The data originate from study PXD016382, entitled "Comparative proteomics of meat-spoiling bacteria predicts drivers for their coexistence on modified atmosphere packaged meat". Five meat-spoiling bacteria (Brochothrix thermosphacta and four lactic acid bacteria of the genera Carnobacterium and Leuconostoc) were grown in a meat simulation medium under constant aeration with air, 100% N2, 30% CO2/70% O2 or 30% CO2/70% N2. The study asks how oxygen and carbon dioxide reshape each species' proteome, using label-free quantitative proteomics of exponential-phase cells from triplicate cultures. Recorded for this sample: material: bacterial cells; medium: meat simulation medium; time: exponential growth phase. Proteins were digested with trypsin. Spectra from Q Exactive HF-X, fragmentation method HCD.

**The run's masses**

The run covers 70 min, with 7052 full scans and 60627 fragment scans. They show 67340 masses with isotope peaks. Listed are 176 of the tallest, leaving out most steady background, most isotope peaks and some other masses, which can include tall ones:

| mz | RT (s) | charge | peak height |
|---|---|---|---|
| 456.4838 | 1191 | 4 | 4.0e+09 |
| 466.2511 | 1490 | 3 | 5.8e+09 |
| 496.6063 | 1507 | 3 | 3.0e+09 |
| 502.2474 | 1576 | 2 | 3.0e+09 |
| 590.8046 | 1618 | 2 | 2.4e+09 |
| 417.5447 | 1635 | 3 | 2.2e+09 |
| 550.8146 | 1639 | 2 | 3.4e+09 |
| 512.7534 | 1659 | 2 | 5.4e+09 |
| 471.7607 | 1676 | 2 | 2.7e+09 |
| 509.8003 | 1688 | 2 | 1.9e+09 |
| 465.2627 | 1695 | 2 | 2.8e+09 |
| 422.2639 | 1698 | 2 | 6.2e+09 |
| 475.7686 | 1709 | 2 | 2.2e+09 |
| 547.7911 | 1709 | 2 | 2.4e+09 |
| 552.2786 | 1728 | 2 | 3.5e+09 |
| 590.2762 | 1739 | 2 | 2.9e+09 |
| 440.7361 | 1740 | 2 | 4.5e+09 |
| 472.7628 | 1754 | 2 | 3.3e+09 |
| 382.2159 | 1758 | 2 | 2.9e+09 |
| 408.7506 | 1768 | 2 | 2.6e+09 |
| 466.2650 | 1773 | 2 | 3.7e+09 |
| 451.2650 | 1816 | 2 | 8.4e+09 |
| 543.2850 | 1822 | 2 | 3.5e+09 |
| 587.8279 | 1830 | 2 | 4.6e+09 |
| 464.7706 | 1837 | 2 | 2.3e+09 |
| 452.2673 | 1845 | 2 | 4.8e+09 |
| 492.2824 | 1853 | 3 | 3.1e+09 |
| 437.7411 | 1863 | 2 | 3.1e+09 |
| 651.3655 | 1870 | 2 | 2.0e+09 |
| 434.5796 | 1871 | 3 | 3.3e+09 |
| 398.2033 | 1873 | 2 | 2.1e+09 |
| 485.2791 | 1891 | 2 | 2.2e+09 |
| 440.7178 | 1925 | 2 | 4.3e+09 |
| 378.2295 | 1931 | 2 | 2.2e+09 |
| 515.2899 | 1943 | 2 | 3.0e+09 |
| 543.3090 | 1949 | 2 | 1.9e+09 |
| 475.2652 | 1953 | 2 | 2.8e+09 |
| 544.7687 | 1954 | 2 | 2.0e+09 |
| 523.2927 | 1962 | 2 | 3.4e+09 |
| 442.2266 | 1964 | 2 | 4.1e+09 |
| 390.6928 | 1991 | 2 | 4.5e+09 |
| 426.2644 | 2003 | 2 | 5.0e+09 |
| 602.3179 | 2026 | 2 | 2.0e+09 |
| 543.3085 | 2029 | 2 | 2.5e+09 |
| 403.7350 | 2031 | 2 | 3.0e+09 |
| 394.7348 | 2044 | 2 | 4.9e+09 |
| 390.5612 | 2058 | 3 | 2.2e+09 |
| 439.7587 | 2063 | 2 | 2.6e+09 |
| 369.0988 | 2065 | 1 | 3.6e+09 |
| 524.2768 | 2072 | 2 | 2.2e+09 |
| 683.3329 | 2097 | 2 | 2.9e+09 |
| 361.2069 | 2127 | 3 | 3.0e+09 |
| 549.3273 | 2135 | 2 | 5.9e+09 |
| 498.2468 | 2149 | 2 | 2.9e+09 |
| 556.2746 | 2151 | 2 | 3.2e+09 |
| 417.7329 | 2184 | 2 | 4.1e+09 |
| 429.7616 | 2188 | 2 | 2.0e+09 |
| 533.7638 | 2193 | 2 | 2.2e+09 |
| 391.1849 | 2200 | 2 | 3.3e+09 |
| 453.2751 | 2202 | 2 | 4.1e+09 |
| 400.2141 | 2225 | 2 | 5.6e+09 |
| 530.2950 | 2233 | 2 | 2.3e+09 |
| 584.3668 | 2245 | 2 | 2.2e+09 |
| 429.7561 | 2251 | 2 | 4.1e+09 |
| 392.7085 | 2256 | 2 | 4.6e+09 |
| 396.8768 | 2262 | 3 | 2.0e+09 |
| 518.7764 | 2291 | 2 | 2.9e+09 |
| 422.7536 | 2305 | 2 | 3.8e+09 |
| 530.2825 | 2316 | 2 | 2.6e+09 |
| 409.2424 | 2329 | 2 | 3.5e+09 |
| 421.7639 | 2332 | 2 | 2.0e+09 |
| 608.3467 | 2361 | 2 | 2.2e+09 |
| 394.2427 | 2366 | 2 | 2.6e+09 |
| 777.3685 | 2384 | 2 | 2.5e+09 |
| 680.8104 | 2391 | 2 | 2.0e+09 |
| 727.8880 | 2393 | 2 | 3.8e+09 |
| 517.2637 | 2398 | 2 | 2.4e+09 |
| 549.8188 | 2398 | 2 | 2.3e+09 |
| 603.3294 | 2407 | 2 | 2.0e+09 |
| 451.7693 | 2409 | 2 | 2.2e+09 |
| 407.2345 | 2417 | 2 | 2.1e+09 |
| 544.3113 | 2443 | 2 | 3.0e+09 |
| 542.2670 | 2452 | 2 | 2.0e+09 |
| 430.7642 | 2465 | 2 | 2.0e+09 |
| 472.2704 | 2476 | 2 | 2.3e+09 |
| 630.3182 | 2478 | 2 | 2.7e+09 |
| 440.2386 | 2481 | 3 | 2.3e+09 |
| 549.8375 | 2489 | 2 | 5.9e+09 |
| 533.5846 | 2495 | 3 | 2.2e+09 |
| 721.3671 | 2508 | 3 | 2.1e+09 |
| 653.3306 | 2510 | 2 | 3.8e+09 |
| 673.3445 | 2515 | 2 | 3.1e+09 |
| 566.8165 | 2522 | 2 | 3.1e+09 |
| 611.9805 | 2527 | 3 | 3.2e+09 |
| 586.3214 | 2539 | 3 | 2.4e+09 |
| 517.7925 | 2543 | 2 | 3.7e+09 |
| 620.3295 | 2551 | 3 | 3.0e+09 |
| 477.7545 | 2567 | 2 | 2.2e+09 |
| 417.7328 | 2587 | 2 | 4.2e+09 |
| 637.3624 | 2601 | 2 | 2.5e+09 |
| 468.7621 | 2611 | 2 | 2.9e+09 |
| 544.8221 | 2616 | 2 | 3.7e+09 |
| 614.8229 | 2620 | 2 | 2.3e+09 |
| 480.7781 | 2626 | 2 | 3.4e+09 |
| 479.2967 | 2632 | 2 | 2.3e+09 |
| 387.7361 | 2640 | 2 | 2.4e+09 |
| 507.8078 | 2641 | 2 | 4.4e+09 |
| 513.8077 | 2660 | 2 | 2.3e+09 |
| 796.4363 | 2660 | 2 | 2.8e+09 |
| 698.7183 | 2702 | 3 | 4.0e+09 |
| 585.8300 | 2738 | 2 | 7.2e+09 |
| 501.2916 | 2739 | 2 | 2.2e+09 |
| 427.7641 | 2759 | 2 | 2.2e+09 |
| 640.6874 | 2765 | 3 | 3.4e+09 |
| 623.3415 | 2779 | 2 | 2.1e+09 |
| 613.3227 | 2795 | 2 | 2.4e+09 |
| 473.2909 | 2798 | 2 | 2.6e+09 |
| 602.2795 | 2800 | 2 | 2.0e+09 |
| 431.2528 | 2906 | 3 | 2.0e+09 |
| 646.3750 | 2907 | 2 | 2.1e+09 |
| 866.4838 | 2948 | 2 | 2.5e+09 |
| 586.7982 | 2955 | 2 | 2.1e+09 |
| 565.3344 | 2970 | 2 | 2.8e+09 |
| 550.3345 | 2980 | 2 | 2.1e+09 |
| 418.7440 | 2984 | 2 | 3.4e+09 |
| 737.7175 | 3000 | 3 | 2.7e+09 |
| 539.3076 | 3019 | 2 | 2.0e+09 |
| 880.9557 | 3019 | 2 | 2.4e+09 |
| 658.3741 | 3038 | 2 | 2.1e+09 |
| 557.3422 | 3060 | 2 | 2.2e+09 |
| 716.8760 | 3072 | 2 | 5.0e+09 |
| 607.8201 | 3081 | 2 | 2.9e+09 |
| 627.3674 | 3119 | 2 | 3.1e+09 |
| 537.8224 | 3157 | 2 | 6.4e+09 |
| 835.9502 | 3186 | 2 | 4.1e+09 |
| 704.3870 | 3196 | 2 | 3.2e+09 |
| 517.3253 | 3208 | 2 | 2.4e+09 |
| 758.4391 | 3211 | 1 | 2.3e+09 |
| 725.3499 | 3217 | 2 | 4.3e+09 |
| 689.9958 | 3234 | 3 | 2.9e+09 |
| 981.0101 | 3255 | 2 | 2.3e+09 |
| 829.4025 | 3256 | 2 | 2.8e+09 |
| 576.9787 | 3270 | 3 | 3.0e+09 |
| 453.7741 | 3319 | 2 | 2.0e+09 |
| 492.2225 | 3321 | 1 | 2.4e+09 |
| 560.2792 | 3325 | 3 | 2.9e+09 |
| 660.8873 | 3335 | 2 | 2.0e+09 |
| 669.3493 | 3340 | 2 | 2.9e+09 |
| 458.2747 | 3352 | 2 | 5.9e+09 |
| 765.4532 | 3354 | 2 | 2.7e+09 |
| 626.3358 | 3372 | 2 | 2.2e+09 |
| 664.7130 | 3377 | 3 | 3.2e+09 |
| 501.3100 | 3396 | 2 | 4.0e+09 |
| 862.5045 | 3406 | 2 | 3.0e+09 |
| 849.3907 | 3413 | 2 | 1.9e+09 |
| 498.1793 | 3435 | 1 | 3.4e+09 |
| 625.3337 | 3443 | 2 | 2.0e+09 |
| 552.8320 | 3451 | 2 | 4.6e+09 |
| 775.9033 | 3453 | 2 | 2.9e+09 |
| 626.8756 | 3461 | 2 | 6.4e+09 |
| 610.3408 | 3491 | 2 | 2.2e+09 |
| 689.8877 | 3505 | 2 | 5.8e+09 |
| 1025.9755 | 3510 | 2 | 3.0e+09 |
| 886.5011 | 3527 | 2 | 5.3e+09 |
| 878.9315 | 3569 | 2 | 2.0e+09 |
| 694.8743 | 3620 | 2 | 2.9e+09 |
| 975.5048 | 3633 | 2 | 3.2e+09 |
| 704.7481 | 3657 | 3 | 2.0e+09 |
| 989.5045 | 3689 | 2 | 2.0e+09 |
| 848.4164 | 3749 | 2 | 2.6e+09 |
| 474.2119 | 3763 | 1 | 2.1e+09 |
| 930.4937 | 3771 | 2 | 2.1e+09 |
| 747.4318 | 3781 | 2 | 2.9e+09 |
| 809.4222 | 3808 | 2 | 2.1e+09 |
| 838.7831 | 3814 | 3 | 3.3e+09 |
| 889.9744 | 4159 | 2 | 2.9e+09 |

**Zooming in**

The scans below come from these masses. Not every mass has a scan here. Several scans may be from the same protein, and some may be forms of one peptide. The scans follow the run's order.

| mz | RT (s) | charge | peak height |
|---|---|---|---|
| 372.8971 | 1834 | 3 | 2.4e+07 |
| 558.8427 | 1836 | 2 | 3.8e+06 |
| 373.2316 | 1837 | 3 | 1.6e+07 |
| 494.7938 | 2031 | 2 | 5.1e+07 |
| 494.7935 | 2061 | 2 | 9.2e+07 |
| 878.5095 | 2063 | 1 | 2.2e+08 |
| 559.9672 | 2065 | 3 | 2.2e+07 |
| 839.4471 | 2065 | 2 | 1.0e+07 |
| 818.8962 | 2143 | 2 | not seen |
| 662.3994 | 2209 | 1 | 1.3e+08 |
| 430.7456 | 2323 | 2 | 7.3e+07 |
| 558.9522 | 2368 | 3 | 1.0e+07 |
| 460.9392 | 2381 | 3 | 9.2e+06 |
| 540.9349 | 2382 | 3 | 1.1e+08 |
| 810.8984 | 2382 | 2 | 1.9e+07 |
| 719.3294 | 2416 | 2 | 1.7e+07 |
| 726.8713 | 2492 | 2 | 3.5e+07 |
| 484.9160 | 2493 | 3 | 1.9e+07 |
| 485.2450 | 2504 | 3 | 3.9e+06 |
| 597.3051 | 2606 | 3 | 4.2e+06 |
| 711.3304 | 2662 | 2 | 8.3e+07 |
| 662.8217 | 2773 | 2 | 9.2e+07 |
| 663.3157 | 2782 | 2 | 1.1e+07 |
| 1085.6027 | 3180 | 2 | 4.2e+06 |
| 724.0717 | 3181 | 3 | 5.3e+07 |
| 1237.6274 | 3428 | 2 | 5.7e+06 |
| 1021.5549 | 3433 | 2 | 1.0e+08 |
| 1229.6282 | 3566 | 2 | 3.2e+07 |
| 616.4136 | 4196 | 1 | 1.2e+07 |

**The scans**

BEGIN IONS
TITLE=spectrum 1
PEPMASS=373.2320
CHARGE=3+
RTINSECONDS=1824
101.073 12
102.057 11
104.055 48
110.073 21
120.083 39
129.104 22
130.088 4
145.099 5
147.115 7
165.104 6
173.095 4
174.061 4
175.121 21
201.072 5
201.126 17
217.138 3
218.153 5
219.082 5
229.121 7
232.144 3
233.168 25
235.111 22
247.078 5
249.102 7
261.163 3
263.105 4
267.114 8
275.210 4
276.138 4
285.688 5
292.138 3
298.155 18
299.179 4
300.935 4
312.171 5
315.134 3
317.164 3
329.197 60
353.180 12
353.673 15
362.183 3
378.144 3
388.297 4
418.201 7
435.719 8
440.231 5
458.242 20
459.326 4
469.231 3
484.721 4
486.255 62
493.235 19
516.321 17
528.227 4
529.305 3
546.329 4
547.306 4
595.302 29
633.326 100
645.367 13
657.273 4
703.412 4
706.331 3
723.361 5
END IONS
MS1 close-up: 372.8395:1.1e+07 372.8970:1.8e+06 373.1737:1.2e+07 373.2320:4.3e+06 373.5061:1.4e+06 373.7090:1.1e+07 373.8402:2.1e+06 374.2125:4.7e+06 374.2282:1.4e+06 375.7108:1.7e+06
Annotation: 102.057: imm(E) | 129.104: y1-H2O | 130.088: y1-NH3 | 147.115: y1 | 275.210: y2 | 285.688: y5-H2O^2 | 388.297: y3 | 529.305: b5 | 703.412: y6
Potential peptides:
- KTALDEALKK via the M+1 peak	fair, 80%
Protein: Protein RecA (recA, A0AB35FYW5), if the peptide is right

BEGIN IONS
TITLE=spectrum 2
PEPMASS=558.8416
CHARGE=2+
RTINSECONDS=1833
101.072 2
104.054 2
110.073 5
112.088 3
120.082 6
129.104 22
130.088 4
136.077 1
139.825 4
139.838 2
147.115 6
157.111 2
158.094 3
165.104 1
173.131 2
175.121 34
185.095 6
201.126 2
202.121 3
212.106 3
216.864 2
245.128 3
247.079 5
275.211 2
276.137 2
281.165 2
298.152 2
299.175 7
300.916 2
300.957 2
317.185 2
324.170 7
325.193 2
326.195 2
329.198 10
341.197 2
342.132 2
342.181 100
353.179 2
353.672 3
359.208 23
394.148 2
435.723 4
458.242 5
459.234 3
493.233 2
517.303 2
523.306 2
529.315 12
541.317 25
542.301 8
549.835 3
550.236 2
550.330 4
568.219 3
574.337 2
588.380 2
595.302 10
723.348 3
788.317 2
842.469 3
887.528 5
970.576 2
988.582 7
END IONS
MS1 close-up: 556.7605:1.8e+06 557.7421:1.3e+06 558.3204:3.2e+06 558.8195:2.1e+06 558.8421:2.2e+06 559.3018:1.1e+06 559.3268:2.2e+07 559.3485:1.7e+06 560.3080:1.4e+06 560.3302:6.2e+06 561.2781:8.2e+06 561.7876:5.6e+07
Annotation: 129.104: y1-H2O | 130.088: y1-NH3 | 147.115: y1 | 275.211: y2 | 549.835: parent-H2O^2 | 550.330: parent-NH3^2 | 588.380: y5 | 842.469: b8 | 887.528: y8 | 970.576: b9 | 988.582: y9
Potential peptides:
- KTALDEALKK	good, 90%
Protein: Protein RecA (recA, A0AB35FYW5)
Apparently also in the isolation window: MDFQHEPGR (2+), giving 175.121: y1 | 247.079: b2 | 329.198: y3 | 394.148: b3 | 458.242: y4 | 595.302: y5 | 788.317: b6

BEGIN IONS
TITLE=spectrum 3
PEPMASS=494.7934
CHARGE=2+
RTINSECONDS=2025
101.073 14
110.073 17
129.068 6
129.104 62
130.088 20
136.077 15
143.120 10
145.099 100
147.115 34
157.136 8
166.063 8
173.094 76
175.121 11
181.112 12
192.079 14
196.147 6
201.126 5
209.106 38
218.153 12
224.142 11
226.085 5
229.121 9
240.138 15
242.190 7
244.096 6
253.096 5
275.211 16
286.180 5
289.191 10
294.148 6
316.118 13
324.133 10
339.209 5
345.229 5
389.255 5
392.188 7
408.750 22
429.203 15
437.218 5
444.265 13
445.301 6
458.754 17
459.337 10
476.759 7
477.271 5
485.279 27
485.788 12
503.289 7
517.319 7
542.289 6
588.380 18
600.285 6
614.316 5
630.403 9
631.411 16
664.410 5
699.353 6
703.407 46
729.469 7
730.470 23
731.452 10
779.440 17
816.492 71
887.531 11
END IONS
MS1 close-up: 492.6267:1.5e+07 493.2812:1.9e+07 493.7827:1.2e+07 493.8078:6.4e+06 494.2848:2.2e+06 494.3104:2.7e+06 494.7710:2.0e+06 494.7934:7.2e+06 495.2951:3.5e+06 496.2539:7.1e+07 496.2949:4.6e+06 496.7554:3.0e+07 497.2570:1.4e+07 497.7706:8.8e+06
Compared with scan 2, this peptide measures about 128.10 Da lighter. The peaks in common include scan 2's y1, y2, y5 and y8.
Annotation: 129.104: y1-H2O | 130.088: y1-NH3 | 145.099: a2 | 147.115: y1 | 173.094: b2 | 201.126: internal-LD-CO | 229.121: internal-LD | 242.190: internal-LK | 275.211: y2 | 286.180: b3 | 316.118: internal-DEA | 408.750: y7^2 | 429.203: internal-ALDE | 444.265: y8^2 | 459.337: y4 | 485.788: parent-H2O^2 | 588.380: y5 | 703.407: y6 | 816.492: y7 | 887.531: y8
Potential peptides:
- TALDEALKK	firm, 99%
Protein: Protein RecA (recA, A0AB35FYW5)

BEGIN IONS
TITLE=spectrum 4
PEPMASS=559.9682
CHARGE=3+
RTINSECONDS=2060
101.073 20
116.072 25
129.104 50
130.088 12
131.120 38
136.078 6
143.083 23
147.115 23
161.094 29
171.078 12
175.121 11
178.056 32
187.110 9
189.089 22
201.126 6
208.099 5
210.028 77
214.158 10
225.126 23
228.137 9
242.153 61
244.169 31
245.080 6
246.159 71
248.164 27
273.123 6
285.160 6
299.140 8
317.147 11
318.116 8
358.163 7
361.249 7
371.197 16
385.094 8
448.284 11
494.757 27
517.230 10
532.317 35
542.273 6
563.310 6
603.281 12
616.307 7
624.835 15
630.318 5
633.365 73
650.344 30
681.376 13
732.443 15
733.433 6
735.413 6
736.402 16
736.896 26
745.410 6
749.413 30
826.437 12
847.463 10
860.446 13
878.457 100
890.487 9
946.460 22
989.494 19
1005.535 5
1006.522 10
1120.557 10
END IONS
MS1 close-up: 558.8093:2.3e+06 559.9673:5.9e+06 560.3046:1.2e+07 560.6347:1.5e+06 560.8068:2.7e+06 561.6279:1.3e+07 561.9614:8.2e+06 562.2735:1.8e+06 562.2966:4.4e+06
Annotation: 101.073: imm(Q) | 116.072: y2-NH3^2 | 129.104: y1-H2O | 130.088: y1-NH3 | 147.115: y1 | 161.094: a2 | 171.078: b2-H2O | 189.089: b2 | 248.164: y2 | 273.123: internal-TGN | 285.160: internal-GNL | 299.140: b3-H2O | 317.147: b3 | 361.249: y3 | 494.757: y10-NH3^2 | 532.317: y5 | 624.835: y12^2 | 633.365: y6 | 681.376: y13^2 | 736.402: y14-H2O^2 | 736.896: y14-NH3^2 | 745.410: y14^2 | 847.463: y8 | 946.460: b9 | 1005.535: y10 | 1120.557: y11
Potential peptides:
- STQIKDGTDVTGNLTK	firm, 99%
Protein: Protein RecA (recA, A0AB35FYW5)
Apparently also in the isolation window: LQEVSDSITK (2+), giving 242.153: b2 | 371.197: b3 | 448.284: y4 | 563.310: y5 | 650.344: y6 | 749.413: y7 | 878.457: y8 | 1006.522: y9

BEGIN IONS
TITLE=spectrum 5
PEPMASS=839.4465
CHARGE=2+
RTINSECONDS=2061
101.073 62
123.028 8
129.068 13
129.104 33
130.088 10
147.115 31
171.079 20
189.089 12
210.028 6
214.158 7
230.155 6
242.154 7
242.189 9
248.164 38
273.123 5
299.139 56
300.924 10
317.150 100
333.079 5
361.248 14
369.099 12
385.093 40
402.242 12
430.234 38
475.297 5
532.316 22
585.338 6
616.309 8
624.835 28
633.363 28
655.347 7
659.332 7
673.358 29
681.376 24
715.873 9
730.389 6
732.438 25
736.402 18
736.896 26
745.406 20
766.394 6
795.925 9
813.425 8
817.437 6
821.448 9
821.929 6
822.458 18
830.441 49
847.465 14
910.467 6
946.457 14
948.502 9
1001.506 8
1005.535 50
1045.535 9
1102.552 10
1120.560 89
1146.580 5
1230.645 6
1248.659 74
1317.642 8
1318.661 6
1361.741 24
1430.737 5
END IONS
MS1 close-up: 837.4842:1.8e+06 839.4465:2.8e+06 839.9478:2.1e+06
The same neutral mass as scan 4, in a different charge state and at about the same time. The peaks in common include scan 4's y5, y6, y8, y10, y11, y12^2, y13^2 and y14^2.
Annotation: 101.073: imm(Q) | 129.104: y1-H2O | 130.088: y1-NH3 | 147.115: y1 | 171.079: b2-H2O | 189.089: b2 | 214.158: internal-QI-CO | 230.155: y2-H2O | 242.154: internal-QI | 242.189: internal-IK | 248.164: y2 | 273.123: internal-TGN | 299.139: b3-H2O | 317.150: b3 | 361.248: y3 | 402.242: a4 | 430.234: b4 | 475.297: y4 | 532.316: y5 | 624.835: y12^2 | 633.363: y6 | 655.347: b6-H2O | 659.332: b13^2 | 673.358: b6 | 681.376: y13^2 | 715.873: b14^2 | 730.389: b7 | 732.438: y7 | 736.402: y14-H2O^2 | 736.896: y14-NH3^2 | 745.406: y14^2 | 766.394: b15^2 | 795.925: y15^2 | 813.425: b8-H2O | 830.441: parent-H2O^2 | 847.465: y8 | 946.457: b9 | 948.502: y9 | 1005.535: y10 | 1045.535: b10 | 1102.552: y11-H2O | 1120.560: y11 | 1146.580: b11 | 1230.645: y12-H2O | 1248.659: y12 | 1317.642: b13 | 1361.741: y13 | 1430.737: b14
Potential peptides:
- STQIKDGTDVTGNLTK	firm, 99%
Protein: Protein RecA (recA, A0AB35FYW5)

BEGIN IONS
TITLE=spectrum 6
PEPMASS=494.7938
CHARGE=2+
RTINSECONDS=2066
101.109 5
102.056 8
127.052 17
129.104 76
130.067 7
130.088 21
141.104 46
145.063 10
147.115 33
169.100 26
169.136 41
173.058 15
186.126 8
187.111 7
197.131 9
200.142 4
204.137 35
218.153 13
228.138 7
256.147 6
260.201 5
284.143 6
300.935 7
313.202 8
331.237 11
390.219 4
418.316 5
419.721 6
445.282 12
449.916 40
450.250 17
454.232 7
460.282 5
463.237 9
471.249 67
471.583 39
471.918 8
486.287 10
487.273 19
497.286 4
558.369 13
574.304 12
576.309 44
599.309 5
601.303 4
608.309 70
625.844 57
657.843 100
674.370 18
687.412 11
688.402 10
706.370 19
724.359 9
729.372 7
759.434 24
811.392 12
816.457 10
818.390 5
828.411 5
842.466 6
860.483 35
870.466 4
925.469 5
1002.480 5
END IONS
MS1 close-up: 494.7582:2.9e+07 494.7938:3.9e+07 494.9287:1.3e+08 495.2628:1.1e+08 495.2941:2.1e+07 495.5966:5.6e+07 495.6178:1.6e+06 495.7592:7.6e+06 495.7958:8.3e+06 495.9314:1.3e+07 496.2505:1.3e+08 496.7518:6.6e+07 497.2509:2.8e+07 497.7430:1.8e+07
Against scan 2, the neutral mass is about 128.10 Da lighter. Shared peaks include scan 2's b8 and y1. Shifted by that mass: scan 2's y5 to 460.282 (y4 here), y8 to 759.434 (y7 here), y9 to 860.483 (y8 here).
Annotation: 101.109: a1 | 102.056: imm(E) | 129.104: y1-H2O | 130.088: y1-NH3 | 147.115: y1 | 256.147: b5-H2O^2 | 260.201: y2 | 331.237: y3 | 460.282: y4 | 688.402: y6 | 759.434: y7 | 842.466: b8 | 860.483: y8
Potential peptides:
- KTALDEALK	good, 90%
Protein: Protein RecA (recA, A0AB35FYW5)
Apparently also in the isolation window: GDEEINIAK (2+), giving 173.058: b2 | 218.153: y2 | 445.282: y4 | 558.369: y5 | 687.412: y6 | 816.457: y7

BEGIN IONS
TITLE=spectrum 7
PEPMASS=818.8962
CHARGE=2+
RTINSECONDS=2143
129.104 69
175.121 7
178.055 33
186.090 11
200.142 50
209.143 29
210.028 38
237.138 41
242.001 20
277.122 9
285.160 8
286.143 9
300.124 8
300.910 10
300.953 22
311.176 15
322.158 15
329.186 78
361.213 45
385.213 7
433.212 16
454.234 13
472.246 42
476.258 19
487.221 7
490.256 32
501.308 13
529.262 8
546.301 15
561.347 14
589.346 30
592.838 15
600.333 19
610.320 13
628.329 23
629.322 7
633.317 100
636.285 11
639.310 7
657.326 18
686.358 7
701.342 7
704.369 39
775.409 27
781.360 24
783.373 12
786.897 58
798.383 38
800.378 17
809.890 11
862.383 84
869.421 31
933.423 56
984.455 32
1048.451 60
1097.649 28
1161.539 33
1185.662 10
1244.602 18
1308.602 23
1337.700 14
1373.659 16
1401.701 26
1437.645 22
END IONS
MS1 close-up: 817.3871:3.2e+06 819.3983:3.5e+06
Annotation: 175.121: y1 | 200.142: b2 | 311.176: b3-H2O | 322.158: y2 | 329.186: b3 | 476.258: b4 | 561.347: a5 | 589.346: b5 | 636.285: y5 | 686.358: b6-H2O | 704.369: b6 | 775.409: b7 | 783.373: y13^2 | 786.897: parent-CH4SO^2 | 798.383: y7-CH4SO | 809.890: parent-H2O^2 | 862.383: y7 | 869.421: y8-CH4SO | 933.423: y8 | 984.455: y9-CH4SO | 1048.451: y9 | 1161.539: y10 | 1244.602: y11-CH4SO | 1308.602: y11 | 1373.659: y12-CH4SO | 1437.645: y12
Potential peptides:
- AKEFLDAPENAEM[Oxidation]R	firm, 99%
Protein: Protein RecA (recA, A0AB35FYW5)

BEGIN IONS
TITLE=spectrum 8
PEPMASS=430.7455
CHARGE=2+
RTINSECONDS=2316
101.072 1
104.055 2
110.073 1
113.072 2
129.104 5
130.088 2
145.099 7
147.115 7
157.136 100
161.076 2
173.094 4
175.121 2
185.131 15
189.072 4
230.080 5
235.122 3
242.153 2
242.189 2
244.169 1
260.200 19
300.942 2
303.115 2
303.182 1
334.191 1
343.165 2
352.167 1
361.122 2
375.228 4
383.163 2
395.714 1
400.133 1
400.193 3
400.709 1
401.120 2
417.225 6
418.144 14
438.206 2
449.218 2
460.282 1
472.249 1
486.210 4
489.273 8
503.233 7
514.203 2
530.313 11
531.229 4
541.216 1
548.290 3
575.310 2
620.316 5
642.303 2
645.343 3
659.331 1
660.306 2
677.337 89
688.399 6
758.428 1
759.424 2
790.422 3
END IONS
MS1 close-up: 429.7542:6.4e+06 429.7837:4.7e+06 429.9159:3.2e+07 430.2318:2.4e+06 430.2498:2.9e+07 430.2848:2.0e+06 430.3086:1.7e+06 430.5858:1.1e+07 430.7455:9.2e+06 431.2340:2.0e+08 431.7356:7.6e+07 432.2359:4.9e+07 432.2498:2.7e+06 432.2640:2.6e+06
Compared with scan 3, this peptide measures about 128.10 Da lighter. The peaks in common include scan 3's b2 and y1. Moved by the same mass: scan 3's y5 to 460.282 (y4 here), y6 to 575.310 (y5 here), y7 to 688.399 (y6 here).
Annotation: 129.104: y1-H2O | 130.088: y1-NH3 | 145.099: a2 | 147.115: y1 | 173.094: b2 | 242.189: y2-H2O | 260.200: y2 | 460.282: y4 | 575.310: y5 | 688.399: y6
Potential peptides:
- TALDEALK	good, 90%
Protein: Protein RecA (recA, A0AB35FYW5)
Apparently also in the isolation window: AIGMNDLK (2+), giving 185.131: b2 | 242.153: b3 | 375.228: y3 | 489.273: y4 | 620.316: y5 | 677.337: y6 | 790.422: y7

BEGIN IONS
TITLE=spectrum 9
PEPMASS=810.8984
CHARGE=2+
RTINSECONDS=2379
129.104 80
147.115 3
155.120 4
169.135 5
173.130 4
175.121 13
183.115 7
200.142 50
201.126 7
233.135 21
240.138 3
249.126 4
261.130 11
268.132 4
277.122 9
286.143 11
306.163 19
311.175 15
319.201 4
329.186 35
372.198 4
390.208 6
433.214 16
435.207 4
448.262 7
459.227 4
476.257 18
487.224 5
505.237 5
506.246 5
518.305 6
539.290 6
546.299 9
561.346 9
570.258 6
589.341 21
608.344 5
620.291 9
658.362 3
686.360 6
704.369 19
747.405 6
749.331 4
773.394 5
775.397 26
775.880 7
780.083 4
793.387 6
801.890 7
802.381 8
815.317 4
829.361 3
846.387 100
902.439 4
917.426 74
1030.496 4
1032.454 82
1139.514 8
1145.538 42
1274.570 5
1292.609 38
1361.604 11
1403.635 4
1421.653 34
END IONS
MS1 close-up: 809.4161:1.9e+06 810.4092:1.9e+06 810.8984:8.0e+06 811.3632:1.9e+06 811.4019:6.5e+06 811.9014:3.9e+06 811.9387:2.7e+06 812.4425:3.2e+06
Relative to scan 7, the neutral mass is about 16.00 Da lighter. Shared peaks include scan 7's b2, b3, b4, b5, b6 and y1. Shifted by that mass: that scan's y2 to 306.163, y5 to 620.291, y7 to 846.387, y8 to 917.426, y9 to 1032.454.
Annotation: 175.121: y1 | 183.115: b2-NH3 | 200.142: b2 | 249.126: internal-EF-CO | 277.122: internal-EF | 306.163: y2 | 311.175: b3-H2O | 329.186: b3 | 372.198: internal-EFL-H2O | 390.208: internal-EFL | 435.207: y3 | 448.262: a4 | 459.227: b4-NH3 | 476.257: b4 | 505.237: internal-EFLD | 506.246: y4 | 518.305: internal-KEFL | 561.346: a5 | 589.341: b5 | 620.291: y5 | 686.360: b6-H2O | 704.369: b6 | 749.331: y6 | 801.890: parent-H2O^2 | 802.381: parent-NH3^2 | 829.361: y7-NH3 | 846.387: y7 | 917.426: y8 | 1032.454: y9 | 1145.538: y10 | 1292.609: y11 | 1403.635: y12-H2O | 1421.653: y12
Potential peptides:
- AKEFLDAPENAEMR	firm, 99%
Protein: Protein RecA (recA, A0AB35FYW5)
Apparently also in the isolation window: M[Oxidation]LSDEQESFGYATK (2+), giving 147.115: y1 | 261.130: b2 | 319.201: y3 | 539.290: y5 | 773.394: y7 | 902.439: y8 | 1030.496: y9 | 1274.570: y11 | 1361.604: y12

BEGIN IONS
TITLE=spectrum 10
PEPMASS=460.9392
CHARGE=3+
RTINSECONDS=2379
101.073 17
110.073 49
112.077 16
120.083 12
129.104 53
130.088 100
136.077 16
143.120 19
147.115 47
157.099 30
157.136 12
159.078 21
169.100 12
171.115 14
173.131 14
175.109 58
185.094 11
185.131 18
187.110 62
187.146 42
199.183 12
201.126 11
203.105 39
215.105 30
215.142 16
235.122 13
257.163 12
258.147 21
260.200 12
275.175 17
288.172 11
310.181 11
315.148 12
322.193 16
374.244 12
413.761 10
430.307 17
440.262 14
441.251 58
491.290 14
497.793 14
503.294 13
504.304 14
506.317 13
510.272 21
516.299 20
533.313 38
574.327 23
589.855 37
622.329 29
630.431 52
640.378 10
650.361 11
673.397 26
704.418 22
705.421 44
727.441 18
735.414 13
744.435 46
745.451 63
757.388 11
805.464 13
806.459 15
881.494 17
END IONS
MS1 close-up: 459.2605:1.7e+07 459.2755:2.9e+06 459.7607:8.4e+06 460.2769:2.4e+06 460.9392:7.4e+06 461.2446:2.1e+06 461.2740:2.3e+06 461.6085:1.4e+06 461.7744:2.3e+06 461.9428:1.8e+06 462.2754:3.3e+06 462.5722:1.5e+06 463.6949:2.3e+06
Annotation: 101.073: imm(Q) | 110.073: imm(H) | 129.104: y1-H2O | 130.088: y1-NH3 | 143.120: internal-AV-CO | 147.115: y1 | 157.136: internal-IA-CO | 171.115: internal-AV | 175.109: a2 | 185.094: b2-H2O | 185.131: internal-IA | 187.146: internal-TI-CO | 203.105: b2 | 215.142: internal-TI | 257.163: y2-H2O | 258.147: y2-NH3 | 275.175: y2 | 322.193: internal-ALH | 374.244: y3 | 441.251: y8^2 | 497.793: y9^2 | 503.294: y4 | 533.313: y10^2 | 574.327: y5 | 589.855: y11^2 | 640.378: y12^2 | 673.397: y6 | 744.435: y7 | 881.494: y8
Potential peptides:
- TTIALHAVAEVQK	firm, 99%
Protein: Protein RecA (recA, A0AB35FYW5)

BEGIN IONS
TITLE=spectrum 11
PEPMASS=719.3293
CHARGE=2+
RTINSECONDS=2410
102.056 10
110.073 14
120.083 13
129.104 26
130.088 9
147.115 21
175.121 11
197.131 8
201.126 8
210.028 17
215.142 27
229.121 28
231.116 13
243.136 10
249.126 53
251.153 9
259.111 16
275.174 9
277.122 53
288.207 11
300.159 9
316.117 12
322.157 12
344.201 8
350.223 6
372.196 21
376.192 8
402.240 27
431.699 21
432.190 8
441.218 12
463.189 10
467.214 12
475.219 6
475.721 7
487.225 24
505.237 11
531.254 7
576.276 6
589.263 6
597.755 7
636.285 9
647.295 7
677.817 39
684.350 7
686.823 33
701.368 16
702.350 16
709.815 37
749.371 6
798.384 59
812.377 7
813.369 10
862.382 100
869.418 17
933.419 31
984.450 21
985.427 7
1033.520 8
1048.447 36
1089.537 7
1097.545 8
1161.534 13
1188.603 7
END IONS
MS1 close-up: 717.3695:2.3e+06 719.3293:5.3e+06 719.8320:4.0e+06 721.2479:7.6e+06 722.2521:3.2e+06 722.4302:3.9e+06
Against scan 7, this peptide measures about 199.13 Da lighter. Recurring here: scan 7's y1, y2, y5, y7, y8, y9 and y10. Moved by the same mass: scan 7's b4 to 277.122 (b2 here), b6 to 505.237 (b4 here), b7 to 576.276 (b5 here).
Annotation: 102.056: a1 | 120.083: imm(F) | 175.121: y1 | 249.126: a2 | 259.111: b2-H2O | 277.122: b2 | 300.159: internal-LDA | 322.157: y2 | 372.196: b3-H2O | 376.192: internal-FLD | 431.699: y7^2 | 467.214: y8^2 | 487.225: b4-H2O | 505.237: b4 | 576.276: b5 | 636.285: y5 | 798.384: y7-CH4SO | 862.382: y7 | 869.418: y8-CH4SO | 933.419: y8 | 984.450: y9-CH4SO | 1048.447: y9 | 1161.534: y10
Potential peptides:
- EFLDAPENAEM[Oxidation]R	firm, 99%
Protein: Protein RecA (recA, A0AB35FYW5)

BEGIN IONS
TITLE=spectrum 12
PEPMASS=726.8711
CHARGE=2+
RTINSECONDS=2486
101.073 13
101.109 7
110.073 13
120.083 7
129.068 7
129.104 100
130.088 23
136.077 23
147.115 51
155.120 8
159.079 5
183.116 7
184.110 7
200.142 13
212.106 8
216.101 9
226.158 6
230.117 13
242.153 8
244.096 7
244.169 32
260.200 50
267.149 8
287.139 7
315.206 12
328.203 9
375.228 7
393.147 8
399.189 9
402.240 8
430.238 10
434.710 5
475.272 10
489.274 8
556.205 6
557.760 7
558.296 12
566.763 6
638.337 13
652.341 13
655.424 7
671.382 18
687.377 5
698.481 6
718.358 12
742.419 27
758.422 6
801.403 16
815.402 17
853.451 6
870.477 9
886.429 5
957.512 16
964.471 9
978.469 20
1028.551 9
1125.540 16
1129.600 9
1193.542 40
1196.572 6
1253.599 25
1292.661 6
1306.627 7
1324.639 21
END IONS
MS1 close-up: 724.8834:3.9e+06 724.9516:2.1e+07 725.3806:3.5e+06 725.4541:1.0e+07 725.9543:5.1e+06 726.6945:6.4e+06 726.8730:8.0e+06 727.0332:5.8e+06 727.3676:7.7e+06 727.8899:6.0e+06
Annotation: 101.109: a1 | 120.083: imm(F) | 129.104: y1-H2O | 130.088: y1-NH3 | 136.077: imm(Y) | 147.115: y1 | 183.116: b2-NH3 | 200.142: b2 | 260.200: y2 | 328.203: b4 | 375.228: y3 | 393.147: internal-YND | 475.272: b5 | 489.274: y4 | 638.337: b6 | 652.341: y5 | 718.358: parent-NH3^2 | 801.403: b7 | 815.402: y6 | 964.471: b8 | 978.469: y7 | 1125.540: y8 | 1193.542: b10 | 1196.572: y9 | 1253.599: y10 | 1306.627: b11 | 1324.639: y11
Potential peptides:
- KAGAFYYYNDIK	firm, 99%
Protein: Protein RecA (recA, A0AB35FYW5)
Apparently also in the isolation window: AGTM[Oxidation]TTVHAYTASQALQDAPK (3+), giving 129.068: b2 | 230.117: b3 | 244.169: y2 | 315.206: y3 | 430.238: y4 | 558.296: y5 | 671.382: y6 | 742.419: y7 | 870.477: y8 | 957.512: y9 | 1028.551: y10 | 1129.600: y11 | 1292.661: y12

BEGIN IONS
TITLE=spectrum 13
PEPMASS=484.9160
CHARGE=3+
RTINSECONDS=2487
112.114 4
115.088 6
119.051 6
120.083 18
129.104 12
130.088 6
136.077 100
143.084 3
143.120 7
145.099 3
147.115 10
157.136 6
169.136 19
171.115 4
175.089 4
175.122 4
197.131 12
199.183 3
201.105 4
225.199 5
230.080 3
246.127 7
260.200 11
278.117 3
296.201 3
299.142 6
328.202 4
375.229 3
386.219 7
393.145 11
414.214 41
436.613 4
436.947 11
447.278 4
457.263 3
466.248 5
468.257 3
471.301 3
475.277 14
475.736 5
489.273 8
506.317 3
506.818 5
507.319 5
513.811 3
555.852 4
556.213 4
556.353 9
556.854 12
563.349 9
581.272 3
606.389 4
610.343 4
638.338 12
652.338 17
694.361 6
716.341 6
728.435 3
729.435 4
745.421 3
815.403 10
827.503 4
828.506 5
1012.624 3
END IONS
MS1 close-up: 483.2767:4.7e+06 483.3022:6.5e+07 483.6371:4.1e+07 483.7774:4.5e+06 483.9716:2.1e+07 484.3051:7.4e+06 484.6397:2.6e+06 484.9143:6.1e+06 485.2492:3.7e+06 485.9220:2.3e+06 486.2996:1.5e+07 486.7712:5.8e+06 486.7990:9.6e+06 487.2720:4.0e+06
Same neutral mass as scan 12, in a different charge state and at about the same time. Shared peaks include scan 12's b5, b6, y1, y2, y3, y4, y5 and y6.
Annotation: 120.083: imm(F) | 129.104: y1-H2O | 130.088: y1-NH3 | 136.077: imm(Y) | 147.115: y1 | 260.200: y2 | 328.202: b4 | 375.229: y3 | 393.145: internal-YND | 447.278: a5 | 457.263: b5-H2O | 475.277: b5 | 489.273: y4 | 556.213: internal-YYND | 610.343: a6 | 638.338: b6 | 652.338: y5 | 815.403: y6
Potential peptides:
- KAGAFYYYNDIK	firm, 99%
Protein: Protein RecA (recA, A0AB35FYW5)

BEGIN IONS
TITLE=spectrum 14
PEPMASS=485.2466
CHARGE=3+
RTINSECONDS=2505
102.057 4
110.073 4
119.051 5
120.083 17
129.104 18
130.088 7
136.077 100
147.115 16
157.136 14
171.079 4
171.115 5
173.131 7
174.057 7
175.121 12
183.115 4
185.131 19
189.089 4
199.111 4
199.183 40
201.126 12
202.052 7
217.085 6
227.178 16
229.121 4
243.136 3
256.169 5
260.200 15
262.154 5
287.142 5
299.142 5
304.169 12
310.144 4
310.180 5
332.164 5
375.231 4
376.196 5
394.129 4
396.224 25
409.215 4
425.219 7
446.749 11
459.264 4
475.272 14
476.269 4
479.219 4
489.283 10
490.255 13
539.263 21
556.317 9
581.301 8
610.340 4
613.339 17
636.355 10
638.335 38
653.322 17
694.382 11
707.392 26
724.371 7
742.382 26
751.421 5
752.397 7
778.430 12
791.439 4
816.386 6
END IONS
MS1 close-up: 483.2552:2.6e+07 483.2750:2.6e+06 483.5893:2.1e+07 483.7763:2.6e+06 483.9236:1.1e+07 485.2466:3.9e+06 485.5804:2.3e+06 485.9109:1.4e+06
Relative to scan 12, the neutral mass is about 0.99 Da heavier. The peaks in common include scan 12's b5, b6, y1, y2 and y3. Shifted by that mass: scan 12's y4 to 490.255, y5 to 653.322, y6 to 816.386.
Annotation: 120.083: imm(F) | 129.104: y1-H2O | 130.088: y1-NH3 | 136.077: imm(Y) | 147.115: y1 | 183.115: b2-NH3 | 260.200: y2 | 375.231: y3 | 394.129: internal-YN[Deamidated]D | 475.272: b5 | 490.255: y4 | 610.340: a6 | 638.335: b6 | 653.322: y5 | 816.386: y6
Potential peptides:
- KAGAFYYYN[Deamidated]DIK	firm, 99%
Protein: Protein RecA (recA, A0AB35FYW5)

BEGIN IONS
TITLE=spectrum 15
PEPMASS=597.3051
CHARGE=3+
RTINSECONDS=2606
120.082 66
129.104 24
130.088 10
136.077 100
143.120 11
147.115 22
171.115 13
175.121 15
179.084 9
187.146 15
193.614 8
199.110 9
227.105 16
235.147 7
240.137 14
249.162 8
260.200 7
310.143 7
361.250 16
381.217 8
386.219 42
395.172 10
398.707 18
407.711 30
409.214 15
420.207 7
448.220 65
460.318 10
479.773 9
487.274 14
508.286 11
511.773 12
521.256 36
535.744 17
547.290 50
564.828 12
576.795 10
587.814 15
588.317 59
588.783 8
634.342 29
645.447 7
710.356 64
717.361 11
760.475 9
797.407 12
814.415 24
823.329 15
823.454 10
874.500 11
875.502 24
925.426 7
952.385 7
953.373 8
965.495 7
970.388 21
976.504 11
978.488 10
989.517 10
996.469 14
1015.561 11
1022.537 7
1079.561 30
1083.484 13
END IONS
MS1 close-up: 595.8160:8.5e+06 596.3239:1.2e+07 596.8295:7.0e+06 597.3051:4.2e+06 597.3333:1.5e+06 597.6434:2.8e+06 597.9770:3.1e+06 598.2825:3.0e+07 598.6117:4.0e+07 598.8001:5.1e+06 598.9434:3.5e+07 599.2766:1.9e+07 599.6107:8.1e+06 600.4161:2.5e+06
Annotation: 120.082: imm(F) | 175.121: y1 | 193.614: y4^2 | 240.137: b2-H2O | 386.219: y4 | 398.707: y8-H2O^2 | 407.711: y8^2 | 588.317: y6 | 717.361: y7 | 814.415: y8 | 976.504: b9
Potential peptides:
- EKIGVMFGNPETTPGGR	good, 90%
Protein: Protein RecA (recA, A0AB35FYW5)
Apparently also in the isolation window: QHEPDSEFLYVGSER (3+), giving 395.172: b3 | 448.220: y4 | 547.290: y5 | 710.356: y6 | 823.329: b7 | 1083.484: b9

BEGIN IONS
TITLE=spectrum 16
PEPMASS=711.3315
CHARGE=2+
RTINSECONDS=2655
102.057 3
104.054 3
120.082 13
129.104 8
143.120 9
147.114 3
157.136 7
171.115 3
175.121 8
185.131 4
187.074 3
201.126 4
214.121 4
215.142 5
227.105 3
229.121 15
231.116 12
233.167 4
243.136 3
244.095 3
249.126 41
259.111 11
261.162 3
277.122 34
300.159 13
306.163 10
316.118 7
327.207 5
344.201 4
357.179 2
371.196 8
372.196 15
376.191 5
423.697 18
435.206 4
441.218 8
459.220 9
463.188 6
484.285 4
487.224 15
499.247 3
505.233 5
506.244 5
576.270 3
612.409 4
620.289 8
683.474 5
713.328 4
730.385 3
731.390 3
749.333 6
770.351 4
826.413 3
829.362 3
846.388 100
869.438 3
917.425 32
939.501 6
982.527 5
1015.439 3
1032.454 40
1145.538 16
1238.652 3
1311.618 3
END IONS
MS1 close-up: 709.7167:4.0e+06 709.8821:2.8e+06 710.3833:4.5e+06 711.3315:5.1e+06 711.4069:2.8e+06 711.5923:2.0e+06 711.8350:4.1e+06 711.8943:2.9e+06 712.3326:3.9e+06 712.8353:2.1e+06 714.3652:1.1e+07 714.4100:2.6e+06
Relative to scan 11, this peptide measures about 16.00 Da lighter. The peaks in common include scan 11's b2, b4, b5 and y1. Shifted by that mass, divided by the ion's charge: scan 11's y2 to 306.163, y5 to 620.289, y7 to 846.388, y7^2 to 423.697, y8 to 917.425.
Annotation: 102.057: a1 | 104.054: imm(M) | 120.082: imm(F) | 175.121: y1 | 187.074: internal-DA | 201.126: internal-LD-CO | 227.105: internal-PE | 229.121: internal-LD | 233.167: internal-FL-CO | 244.095: internal-EN | 249.126: a2 | 259.111: b2-H2O | 261.162: internal-FL | 277.122: b2 | 300.159: internal-LDA | 306.163: y2 | 372.196: b3-H2O | 376.191: internal-FLD | 423.697: y7^2 | 435.206: y3 | 459.220: y8^2 | 487.224: b4-H2O | 505.233: b4 | 506.244: y4 | 576.270: b5 | 620.289: y5 | 749.333: y6 | 829.362: y7-NH3 | 846.388: y7 | 917.425: y8 | 1032.454: y9 | 1145.538: y10
Potential peptides:
- EFLDAPENAEMR	firm, 99%
Protein: Protein RecA (recA, A0AB35FYW5)

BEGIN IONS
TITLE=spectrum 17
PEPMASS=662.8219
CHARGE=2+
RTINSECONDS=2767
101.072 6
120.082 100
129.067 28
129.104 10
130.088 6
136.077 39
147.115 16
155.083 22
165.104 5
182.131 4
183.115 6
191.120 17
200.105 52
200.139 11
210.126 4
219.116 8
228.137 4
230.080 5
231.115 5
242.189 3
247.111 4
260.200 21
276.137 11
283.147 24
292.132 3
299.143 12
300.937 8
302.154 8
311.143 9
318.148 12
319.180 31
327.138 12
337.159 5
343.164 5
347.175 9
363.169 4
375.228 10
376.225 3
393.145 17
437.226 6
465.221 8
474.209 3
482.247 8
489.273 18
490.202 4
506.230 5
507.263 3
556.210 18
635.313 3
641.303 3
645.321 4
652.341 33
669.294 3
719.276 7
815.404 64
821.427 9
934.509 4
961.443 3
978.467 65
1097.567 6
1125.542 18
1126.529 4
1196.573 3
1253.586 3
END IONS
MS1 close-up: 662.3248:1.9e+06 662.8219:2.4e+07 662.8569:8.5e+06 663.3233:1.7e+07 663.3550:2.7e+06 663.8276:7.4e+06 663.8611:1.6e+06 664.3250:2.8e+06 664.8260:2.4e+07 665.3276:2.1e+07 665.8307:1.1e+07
Relative to scan 13, the neutral mass is about 128.10 Da lighter. The peaks in common include scan 13's y1, y2, y3, y4, y5 and y6. Moved by the same mass: scan 13's b4 to 200.105 (b3 here), b5 to 347.175 (b4 here).
Annotation: 101.072: a2 | 120.082: imm(F) | 129.067: b2 | 129.104: y1-H2O | 130.088: y1-NH3 | 136.077: imm(Y) | 147.115: y1 | 191.120: internal-AF-CO | 200.105: b3 | 219.116: internal-AF | 230.080: internal-ND | 242.189: y2-H2O | 260.200: y2 | 276.137: internal-GAF | 283.147: internal-FY-CO | 299.143: internal-YY-CO | 311.143: internal-FY | 319.180: a4 | 327.138: internal-YY | 343.164: internal-NDI | 347.175: b4 | 375.228: y3 | 393.145: internal-YND | 474.209: internal-FYY | 489.273: y4 | 490.202: internal-YYY | 506.230: internal-YNDI | 556.210: internal-YYND | 635.313: y5-NH3 | 652.341: y5 | 815.404: y6 | 961.443: y7-NH3 | 978.467: y7 | 1125.542: y8 | 1196.573: y9
Potential peptides:
- AGAFYYYNDIK	firm, 99%
Protein: Protein RecA (recA, A0AB35FYW5)
Apparently also in the isolation window: QVYISNIMTQK (2+), giving 228.137: b2 | 376.225: y3 | 507.263: y4 | 821.427: y7 | 934.509: y8

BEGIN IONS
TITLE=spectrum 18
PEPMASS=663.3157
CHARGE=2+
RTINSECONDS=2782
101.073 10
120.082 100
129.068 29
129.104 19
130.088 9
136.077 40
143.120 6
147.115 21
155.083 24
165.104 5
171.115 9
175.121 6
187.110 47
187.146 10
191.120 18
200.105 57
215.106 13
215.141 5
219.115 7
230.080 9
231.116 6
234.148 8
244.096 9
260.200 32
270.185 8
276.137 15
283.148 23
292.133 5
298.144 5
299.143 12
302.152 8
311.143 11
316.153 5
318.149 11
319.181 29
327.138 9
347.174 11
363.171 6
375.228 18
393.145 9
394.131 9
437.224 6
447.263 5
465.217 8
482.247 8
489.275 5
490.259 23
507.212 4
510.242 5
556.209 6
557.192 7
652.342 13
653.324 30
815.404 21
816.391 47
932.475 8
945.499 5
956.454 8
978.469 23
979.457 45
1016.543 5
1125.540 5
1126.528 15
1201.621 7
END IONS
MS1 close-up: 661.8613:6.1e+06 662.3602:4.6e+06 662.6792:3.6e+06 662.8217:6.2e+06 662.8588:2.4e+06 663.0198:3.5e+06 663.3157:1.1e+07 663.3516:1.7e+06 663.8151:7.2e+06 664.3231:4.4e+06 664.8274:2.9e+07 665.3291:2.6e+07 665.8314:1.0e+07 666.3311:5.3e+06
Compared with scan 17, the neutral mass is about 0.99 Da heavier. The peaks in common include scan 17's b2, b3, b4, y1, y2 and y3. Moved by the same mass: scan 17's y4 to 490.259, y5 to 653.324, y6 to 816.391, y7 to 979.457, y8 to 1126.528.
Annotation: 101.073: a2 | 120.082: imm(F) | 129.068: b2 | 129.104: y1-H2O | 130.088: y1-NH3 | 136.077: imm(Y) | 147.115: y1 | 191.120: internal-AF-CO | 200.105: b3 | 219.115: internal-AF | 260.200: y2 | 276.137: internal-GAF | 283.148: internal-FY-CO | 299.143: internal-YY-CO | 311.143: internal-FY | 319.181: a4 | 327.138: internal-YY | 347.174: b4 | 375.228: y3 | 394.131: internal-YN[Deamidated]D | 482.247: a5 | 490.259: y4 | 507.212: internal-YN[Deamidated]DI | 510.242: b5 | 557.192: internal-YYN[Deamidated]D | 653.324: y5 | 816.391: y6 | 979.457: y7 | 1126.528: y8
Potential peptides:
- AGAFYYYN[Deamidated]DIK	firm, 98%
Protein: Protein RecA (recA, A0AB35FYW5)

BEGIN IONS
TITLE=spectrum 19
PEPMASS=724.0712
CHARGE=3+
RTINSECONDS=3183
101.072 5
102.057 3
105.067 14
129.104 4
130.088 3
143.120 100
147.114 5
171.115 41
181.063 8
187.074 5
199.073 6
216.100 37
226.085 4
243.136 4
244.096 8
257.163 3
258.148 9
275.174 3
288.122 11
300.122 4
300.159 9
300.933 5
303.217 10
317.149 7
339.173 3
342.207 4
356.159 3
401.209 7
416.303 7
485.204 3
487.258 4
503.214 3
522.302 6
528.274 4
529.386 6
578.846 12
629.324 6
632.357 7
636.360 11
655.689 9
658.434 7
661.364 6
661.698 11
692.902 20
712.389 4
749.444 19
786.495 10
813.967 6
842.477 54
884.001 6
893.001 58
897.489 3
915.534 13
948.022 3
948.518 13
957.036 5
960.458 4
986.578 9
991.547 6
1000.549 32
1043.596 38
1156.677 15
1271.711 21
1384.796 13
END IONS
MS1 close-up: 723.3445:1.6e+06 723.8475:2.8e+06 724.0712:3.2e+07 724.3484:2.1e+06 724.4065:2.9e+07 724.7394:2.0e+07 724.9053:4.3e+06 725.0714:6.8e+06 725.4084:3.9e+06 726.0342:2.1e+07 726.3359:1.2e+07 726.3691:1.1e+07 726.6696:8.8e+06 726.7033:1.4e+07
Annotation: 101.072: imm(Q) | 102.057: imm(E) | 129.104: y1-H2O | 130.088: y1-NH3 | 143.120: a2 | 147.114: y1 | 171.115: b2 | 187.074: internal-GE | 216.100: internal-SQ | 243.136: internal-EI | 258.148: b3 | 288.122: internal-TGE | 300.159: internal-GEI | 303.217: y2 | 317.149: internal-SQT | 342.207: internal-ILD | 401.209: internal-TGEI | 416.303: y3 | 487.258: b5 | 522.302: y9^2 | 529.386: y4 | 578.846: y10^2 | 636.360: y11^2 | 658.434: y5 | 692.902: y12^2 | 749.444: y13^2 | 786.495: y6 | 813.967: y14^2 | 842.477: y15^2 | 884.001: y16-H2O^2 | 893.001: y16^2 | 915.534: y7 | 948.022: y17-H2O^2 | 948.518: y17-NH3^2 | 957.036: y17^2 | 986.578: y8 | 991.547: y18-H2O^2 | 1000.549: y18^2 | 1043.596: y9 | 1156.677: y10 | 1271.711: y11 | 1384.796: y12
Potential peptides:
- GISQTGEILDLGAEQEIIRK	firm, 99%
Protein: Protein RecA (recA, A0AB35FYW5)

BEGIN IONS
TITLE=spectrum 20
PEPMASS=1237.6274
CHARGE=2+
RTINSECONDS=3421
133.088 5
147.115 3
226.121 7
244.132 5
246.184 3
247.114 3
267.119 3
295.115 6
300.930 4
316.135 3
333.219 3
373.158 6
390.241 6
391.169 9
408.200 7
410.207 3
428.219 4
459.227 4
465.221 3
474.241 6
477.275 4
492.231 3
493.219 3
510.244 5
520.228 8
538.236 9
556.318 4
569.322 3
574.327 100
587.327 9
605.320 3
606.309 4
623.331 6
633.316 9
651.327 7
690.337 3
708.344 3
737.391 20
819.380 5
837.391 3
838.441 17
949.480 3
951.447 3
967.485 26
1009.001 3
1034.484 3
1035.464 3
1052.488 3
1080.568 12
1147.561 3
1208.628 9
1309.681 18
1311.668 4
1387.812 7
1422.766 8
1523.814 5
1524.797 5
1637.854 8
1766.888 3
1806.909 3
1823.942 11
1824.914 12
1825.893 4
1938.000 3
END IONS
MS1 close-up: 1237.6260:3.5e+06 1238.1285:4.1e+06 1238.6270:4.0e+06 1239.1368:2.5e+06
Annotation: 147.115: y1 | 226.121: b3-H2O | 244.132: b3 | 246.184: y2 | 247.114: internal-VM[Oxidation] | 267.119: internal-M[Oxidation]F-CO | 295.115: internal-M[Oxidation]F | 333.219: y3 | 373.158: b4-H2O | 390.241: y4 | 391.169: b4 | 408.200: internal-M[Oxidation]FL | 428.219: internal-PSGSV | 465.221: internal-M[Oxidation]FLG | 474.241: b5-CH4SO | 477.275: y5 | 510.244: a5 | 520.228: b5-H2O | 538.236: b5 | 556.318: y6-H2O | 574.327: y6 | 587.327: b6-CH4SO | 623.331: a6 | 633.316: b6-H2O | 651.327: b6 | 690.337: b7-H2O | 708.344: b7 | 737.391: y7 | 819.380: b8-H2O | 837.391: b8 | 838.441: y8 | 949.480: y9-H2O | 951.447: b9 | 967.485: y9 | 1034.484: b10-H2O | 1035.464: b10-NH3 | 1052.488: b10 | 1080.568: y10 | 1147.561: b11-H2O | 1208.628: y11 | 1309.681: y12 | 1422.766: y13 | 1523.814: y14 | 1637.854: y15 | 1766.888: y16 | 1806.909: y17-NH3 | 1823.942: y17
Potential peptides:
- GSVM[Oxidation]FLGENTLTQIETYPSGSVK	firm, 99%
Protein: Protein RecA (recA, A0AB35FYW5)

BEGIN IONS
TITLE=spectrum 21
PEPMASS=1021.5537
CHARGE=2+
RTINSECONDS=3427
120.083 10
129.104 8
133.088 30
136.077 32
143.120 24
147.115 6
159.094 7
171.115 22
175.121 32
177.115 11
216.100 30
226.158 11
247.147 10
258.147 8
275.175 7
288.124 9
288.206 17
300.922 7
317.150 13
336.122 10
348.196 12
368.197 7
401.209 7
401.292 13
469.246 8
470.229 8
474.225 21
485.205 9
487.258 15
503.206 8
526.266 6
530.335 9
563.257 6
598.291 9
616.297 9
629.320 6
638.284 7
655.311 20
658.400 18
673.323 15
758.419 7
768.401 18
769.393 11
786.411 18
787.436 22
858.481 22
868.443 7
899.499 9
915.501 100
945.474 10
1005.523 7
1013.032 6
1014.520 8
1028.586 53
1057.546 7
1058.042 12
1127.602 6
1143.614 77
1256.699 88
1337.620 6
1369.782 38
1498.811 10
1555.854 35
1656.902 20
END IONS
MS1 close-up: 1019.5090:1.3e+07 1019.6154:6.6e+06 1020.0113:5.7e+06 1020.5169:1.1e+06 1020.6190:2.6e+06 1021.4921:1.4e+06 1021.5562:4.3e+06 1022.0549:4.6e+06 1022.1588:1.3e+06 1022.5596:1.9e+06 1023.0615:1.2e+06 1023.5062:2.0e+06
Against scan 19, the neutral mass is about 128.10 Da lighter. Recurring here: scan 19's b2, b3 and b5. Moved by the same mass: that scan's y2 to 175.121 (y1 here), y3 to 288.206 (y2 here), y4 to 401.292 (y3 here), y5 to 530.335 (y4 here), y6 to 658.400 (y5 here).
Annotation: 143.120: a2 | 171.115: b2 | 175.121: y1 | 216.100: internal-SQ | 258.147: b3 | 288.124: internal-TGE | 288.206: y2 | 317.150: internal-SQT | 368.197: b4-H2O | 401.209: internal-TGEI | 401.292: y3 | 469.246: b5-H2O | 470.229: b5-NH3 | 487.258: b5 | 526.266: b6-H2O | 530.335: y4 | 655.311: b7-H2O | 658.400: y5 | 673.323: b7 | 758.419: a8 | 768.401: b8-H2O | 786.411: b8 | 787.436: y6 | 858.481: y7 | 899.499: b9 | 915.501: y8 | 1013.032: parent-NH3^2 | 1014.520: b10 | 1028.586: y9 | 1127.602: b11 | 1143.614: y10 | 1256.699: y11 | 1369.782: y12 | 1498.811: y13 | 1555.854: y14 | 1656.902: y15
Potential peptides:
- GISQTGEILDLGAEQEIIR	firm, 99%
Protein: Protein RecA (recA, A0AB35FYW5)

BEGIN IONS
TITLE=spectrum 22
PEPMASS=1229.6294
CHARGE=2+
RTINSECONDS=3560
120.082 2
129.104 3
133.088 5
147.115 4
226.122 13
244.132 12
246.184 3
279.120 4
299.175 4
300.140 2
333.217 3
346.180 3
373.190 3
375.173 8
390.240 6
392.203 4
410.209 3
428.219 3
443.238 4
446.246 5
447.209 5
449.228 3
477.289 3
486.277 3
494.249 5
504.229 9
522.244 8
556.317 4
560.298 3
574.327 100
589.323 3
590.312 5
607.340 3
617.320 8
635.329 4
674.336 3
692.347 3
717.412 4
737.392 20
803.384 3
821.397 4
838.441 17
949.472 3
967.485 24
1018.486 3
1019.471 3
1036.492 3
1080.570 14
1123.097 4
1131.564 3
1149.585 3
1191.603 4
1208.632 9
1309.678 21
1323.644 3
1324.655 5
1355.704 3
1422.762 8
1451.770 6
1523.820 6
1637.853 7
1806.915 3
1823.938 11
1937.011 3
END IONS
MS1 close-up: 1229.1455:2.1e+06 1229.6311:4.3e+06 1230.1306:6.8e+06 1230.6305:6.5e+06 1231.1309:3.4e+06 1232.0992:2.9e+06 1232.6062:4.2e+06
Compared with scan 20, the neutral mass is about 16.00 Da lighter. Recurring here: that scan's y9, y10, y11, y12, y13, y14, y15 and y17. Moved by the same mass: that scan's b4 to 375.173, b5 to 522.244, b6 to 635.329, b7 to 692.347, b8 to 821.397.
Annotation: 120.082: imm(F) | 129.104: y1-H2O | 147.115: y1 | 226.122: b3-H2O | 244.132: b3 | 246.184: y2 | 279.120: internal-MF | 333.217: y3 | 375.173: b4 | 390.240: y4 | 392.203: internal-MFL | 428.219: internal-PSGSV | 449.228: internal-MFLG | 494.249: a5 | 504.229: b5-H2O | 522.244: b5 | 556.317: y6-H2O | 574.327: y6 | 617.320: b6-H2O | 635.329: b6 | 674.336: b7-H2O | 692.347: b7 | 737.392: y7 | 803.384: b8-H2O | 821.397: b8 | 838.441: y8 | 949.472: y9-H2O | 967.485: y9 | 1018.486: b10-H2O | 1019.471: b10-NH3 | 1036.492: b10 | 1080.570: y10 | 1131.564: b11-H2O | 1149.585: b11 | 1191.603: y11-NH3 | 1208.632: y11 | 1309.678: y12 | 1422.762: y13 | 1523.820: y14 | 1637.853: y15 | 1823.938: y17 | 1937.011: y18
Potential peptides:
- GSVMFLGENTLTQIETYPSGSVK	firm, 99%
Protein: Protein RecA (recA, A0AB35FYW5)

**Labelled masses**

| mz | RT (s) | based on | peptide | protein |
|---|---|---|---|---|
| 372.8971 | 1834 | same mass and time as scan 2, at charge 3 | KTALDEALKK | recA |
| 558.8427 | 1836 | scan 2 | KTALDEALKK | recA |
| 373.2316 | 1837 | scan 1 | KTALDEALKK via the M+1 peak (uncertain) | recA, if the peptide is right |
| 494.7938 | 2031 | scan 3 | TALDEALKK | recA |
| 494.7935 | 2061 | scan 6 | KTALDEALK | recA |
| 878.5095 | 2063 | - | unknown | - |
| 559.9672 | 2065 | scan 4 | STQIKDGTDVTGNLTK | recA |
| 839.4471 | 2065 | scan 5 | STQIKDGTDVTGNLTK | recA |
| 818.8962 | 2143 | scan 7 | AKEFLDAPENAEM[Oxidation]R | recA |
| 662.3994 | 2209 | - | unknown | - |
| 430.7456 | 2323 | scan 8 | TALDEALK | recA |
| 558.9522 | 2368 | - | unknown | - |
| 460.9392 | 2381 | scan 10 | TTIALHAVAEVQK | recA |
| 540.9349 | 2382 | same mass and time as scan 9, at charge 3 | AKEFLDAPENAEMR | recA |
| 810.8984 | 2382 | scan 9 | AKEFLDAPENAEMR | recA |
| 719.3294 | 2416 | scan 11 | EFLDAPENAEM[Oxidation]R | recA |
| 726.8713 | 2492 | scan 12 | KAGAFYYYNDIK | recA |
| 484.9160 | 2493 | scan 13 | KAGAFYYYNDIK | recA |
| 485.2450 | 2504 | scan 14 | KAGAFYYYN[Deamidated]DIK | recA |
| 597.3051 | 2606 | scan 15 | EKIGVMFGNPETTPGGR | recA |
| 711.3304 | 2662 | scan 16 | EFLDAPENAEMR | recA |
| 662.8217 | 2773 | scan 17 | AGAFYYYNDIK | recA |
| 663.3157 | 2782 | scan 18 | AGAFYYYN[Deamidated]DIK | recA |
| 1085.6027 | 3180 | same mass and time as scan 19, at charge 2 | GISQTGEILDLGAEQEIIRK | recA |
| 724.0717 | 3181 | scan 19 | GISQTGEILDLGAEQEIIRK | recA |
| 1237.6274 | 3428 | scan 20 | GSVM[Oxidation]FLGENTLTQIETYPSGSVK | recA |
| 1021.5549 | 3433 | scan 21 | GISQTGEILDLGAEQEIIR | recA |
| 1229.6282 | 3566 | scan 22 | GSVMFLGENTLTQIETYPSGSVK | recA |
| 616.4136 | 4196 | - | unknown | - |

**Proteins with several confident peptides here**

- Scans 2, 3, 4, 5, 6, 7, 8, 9, 10, 11, 12, 13, 14, 15, 16, 17, 18, 19, 20, 21 and 22: 14 peptides of Protein RecA (recA, A0AB35FYW5). These scans cover residues 20-29, 37-59, 86-98, 210-226, 241-256, 280-310 and 318-331 of its 381 residues. Scan 1 may belong here too.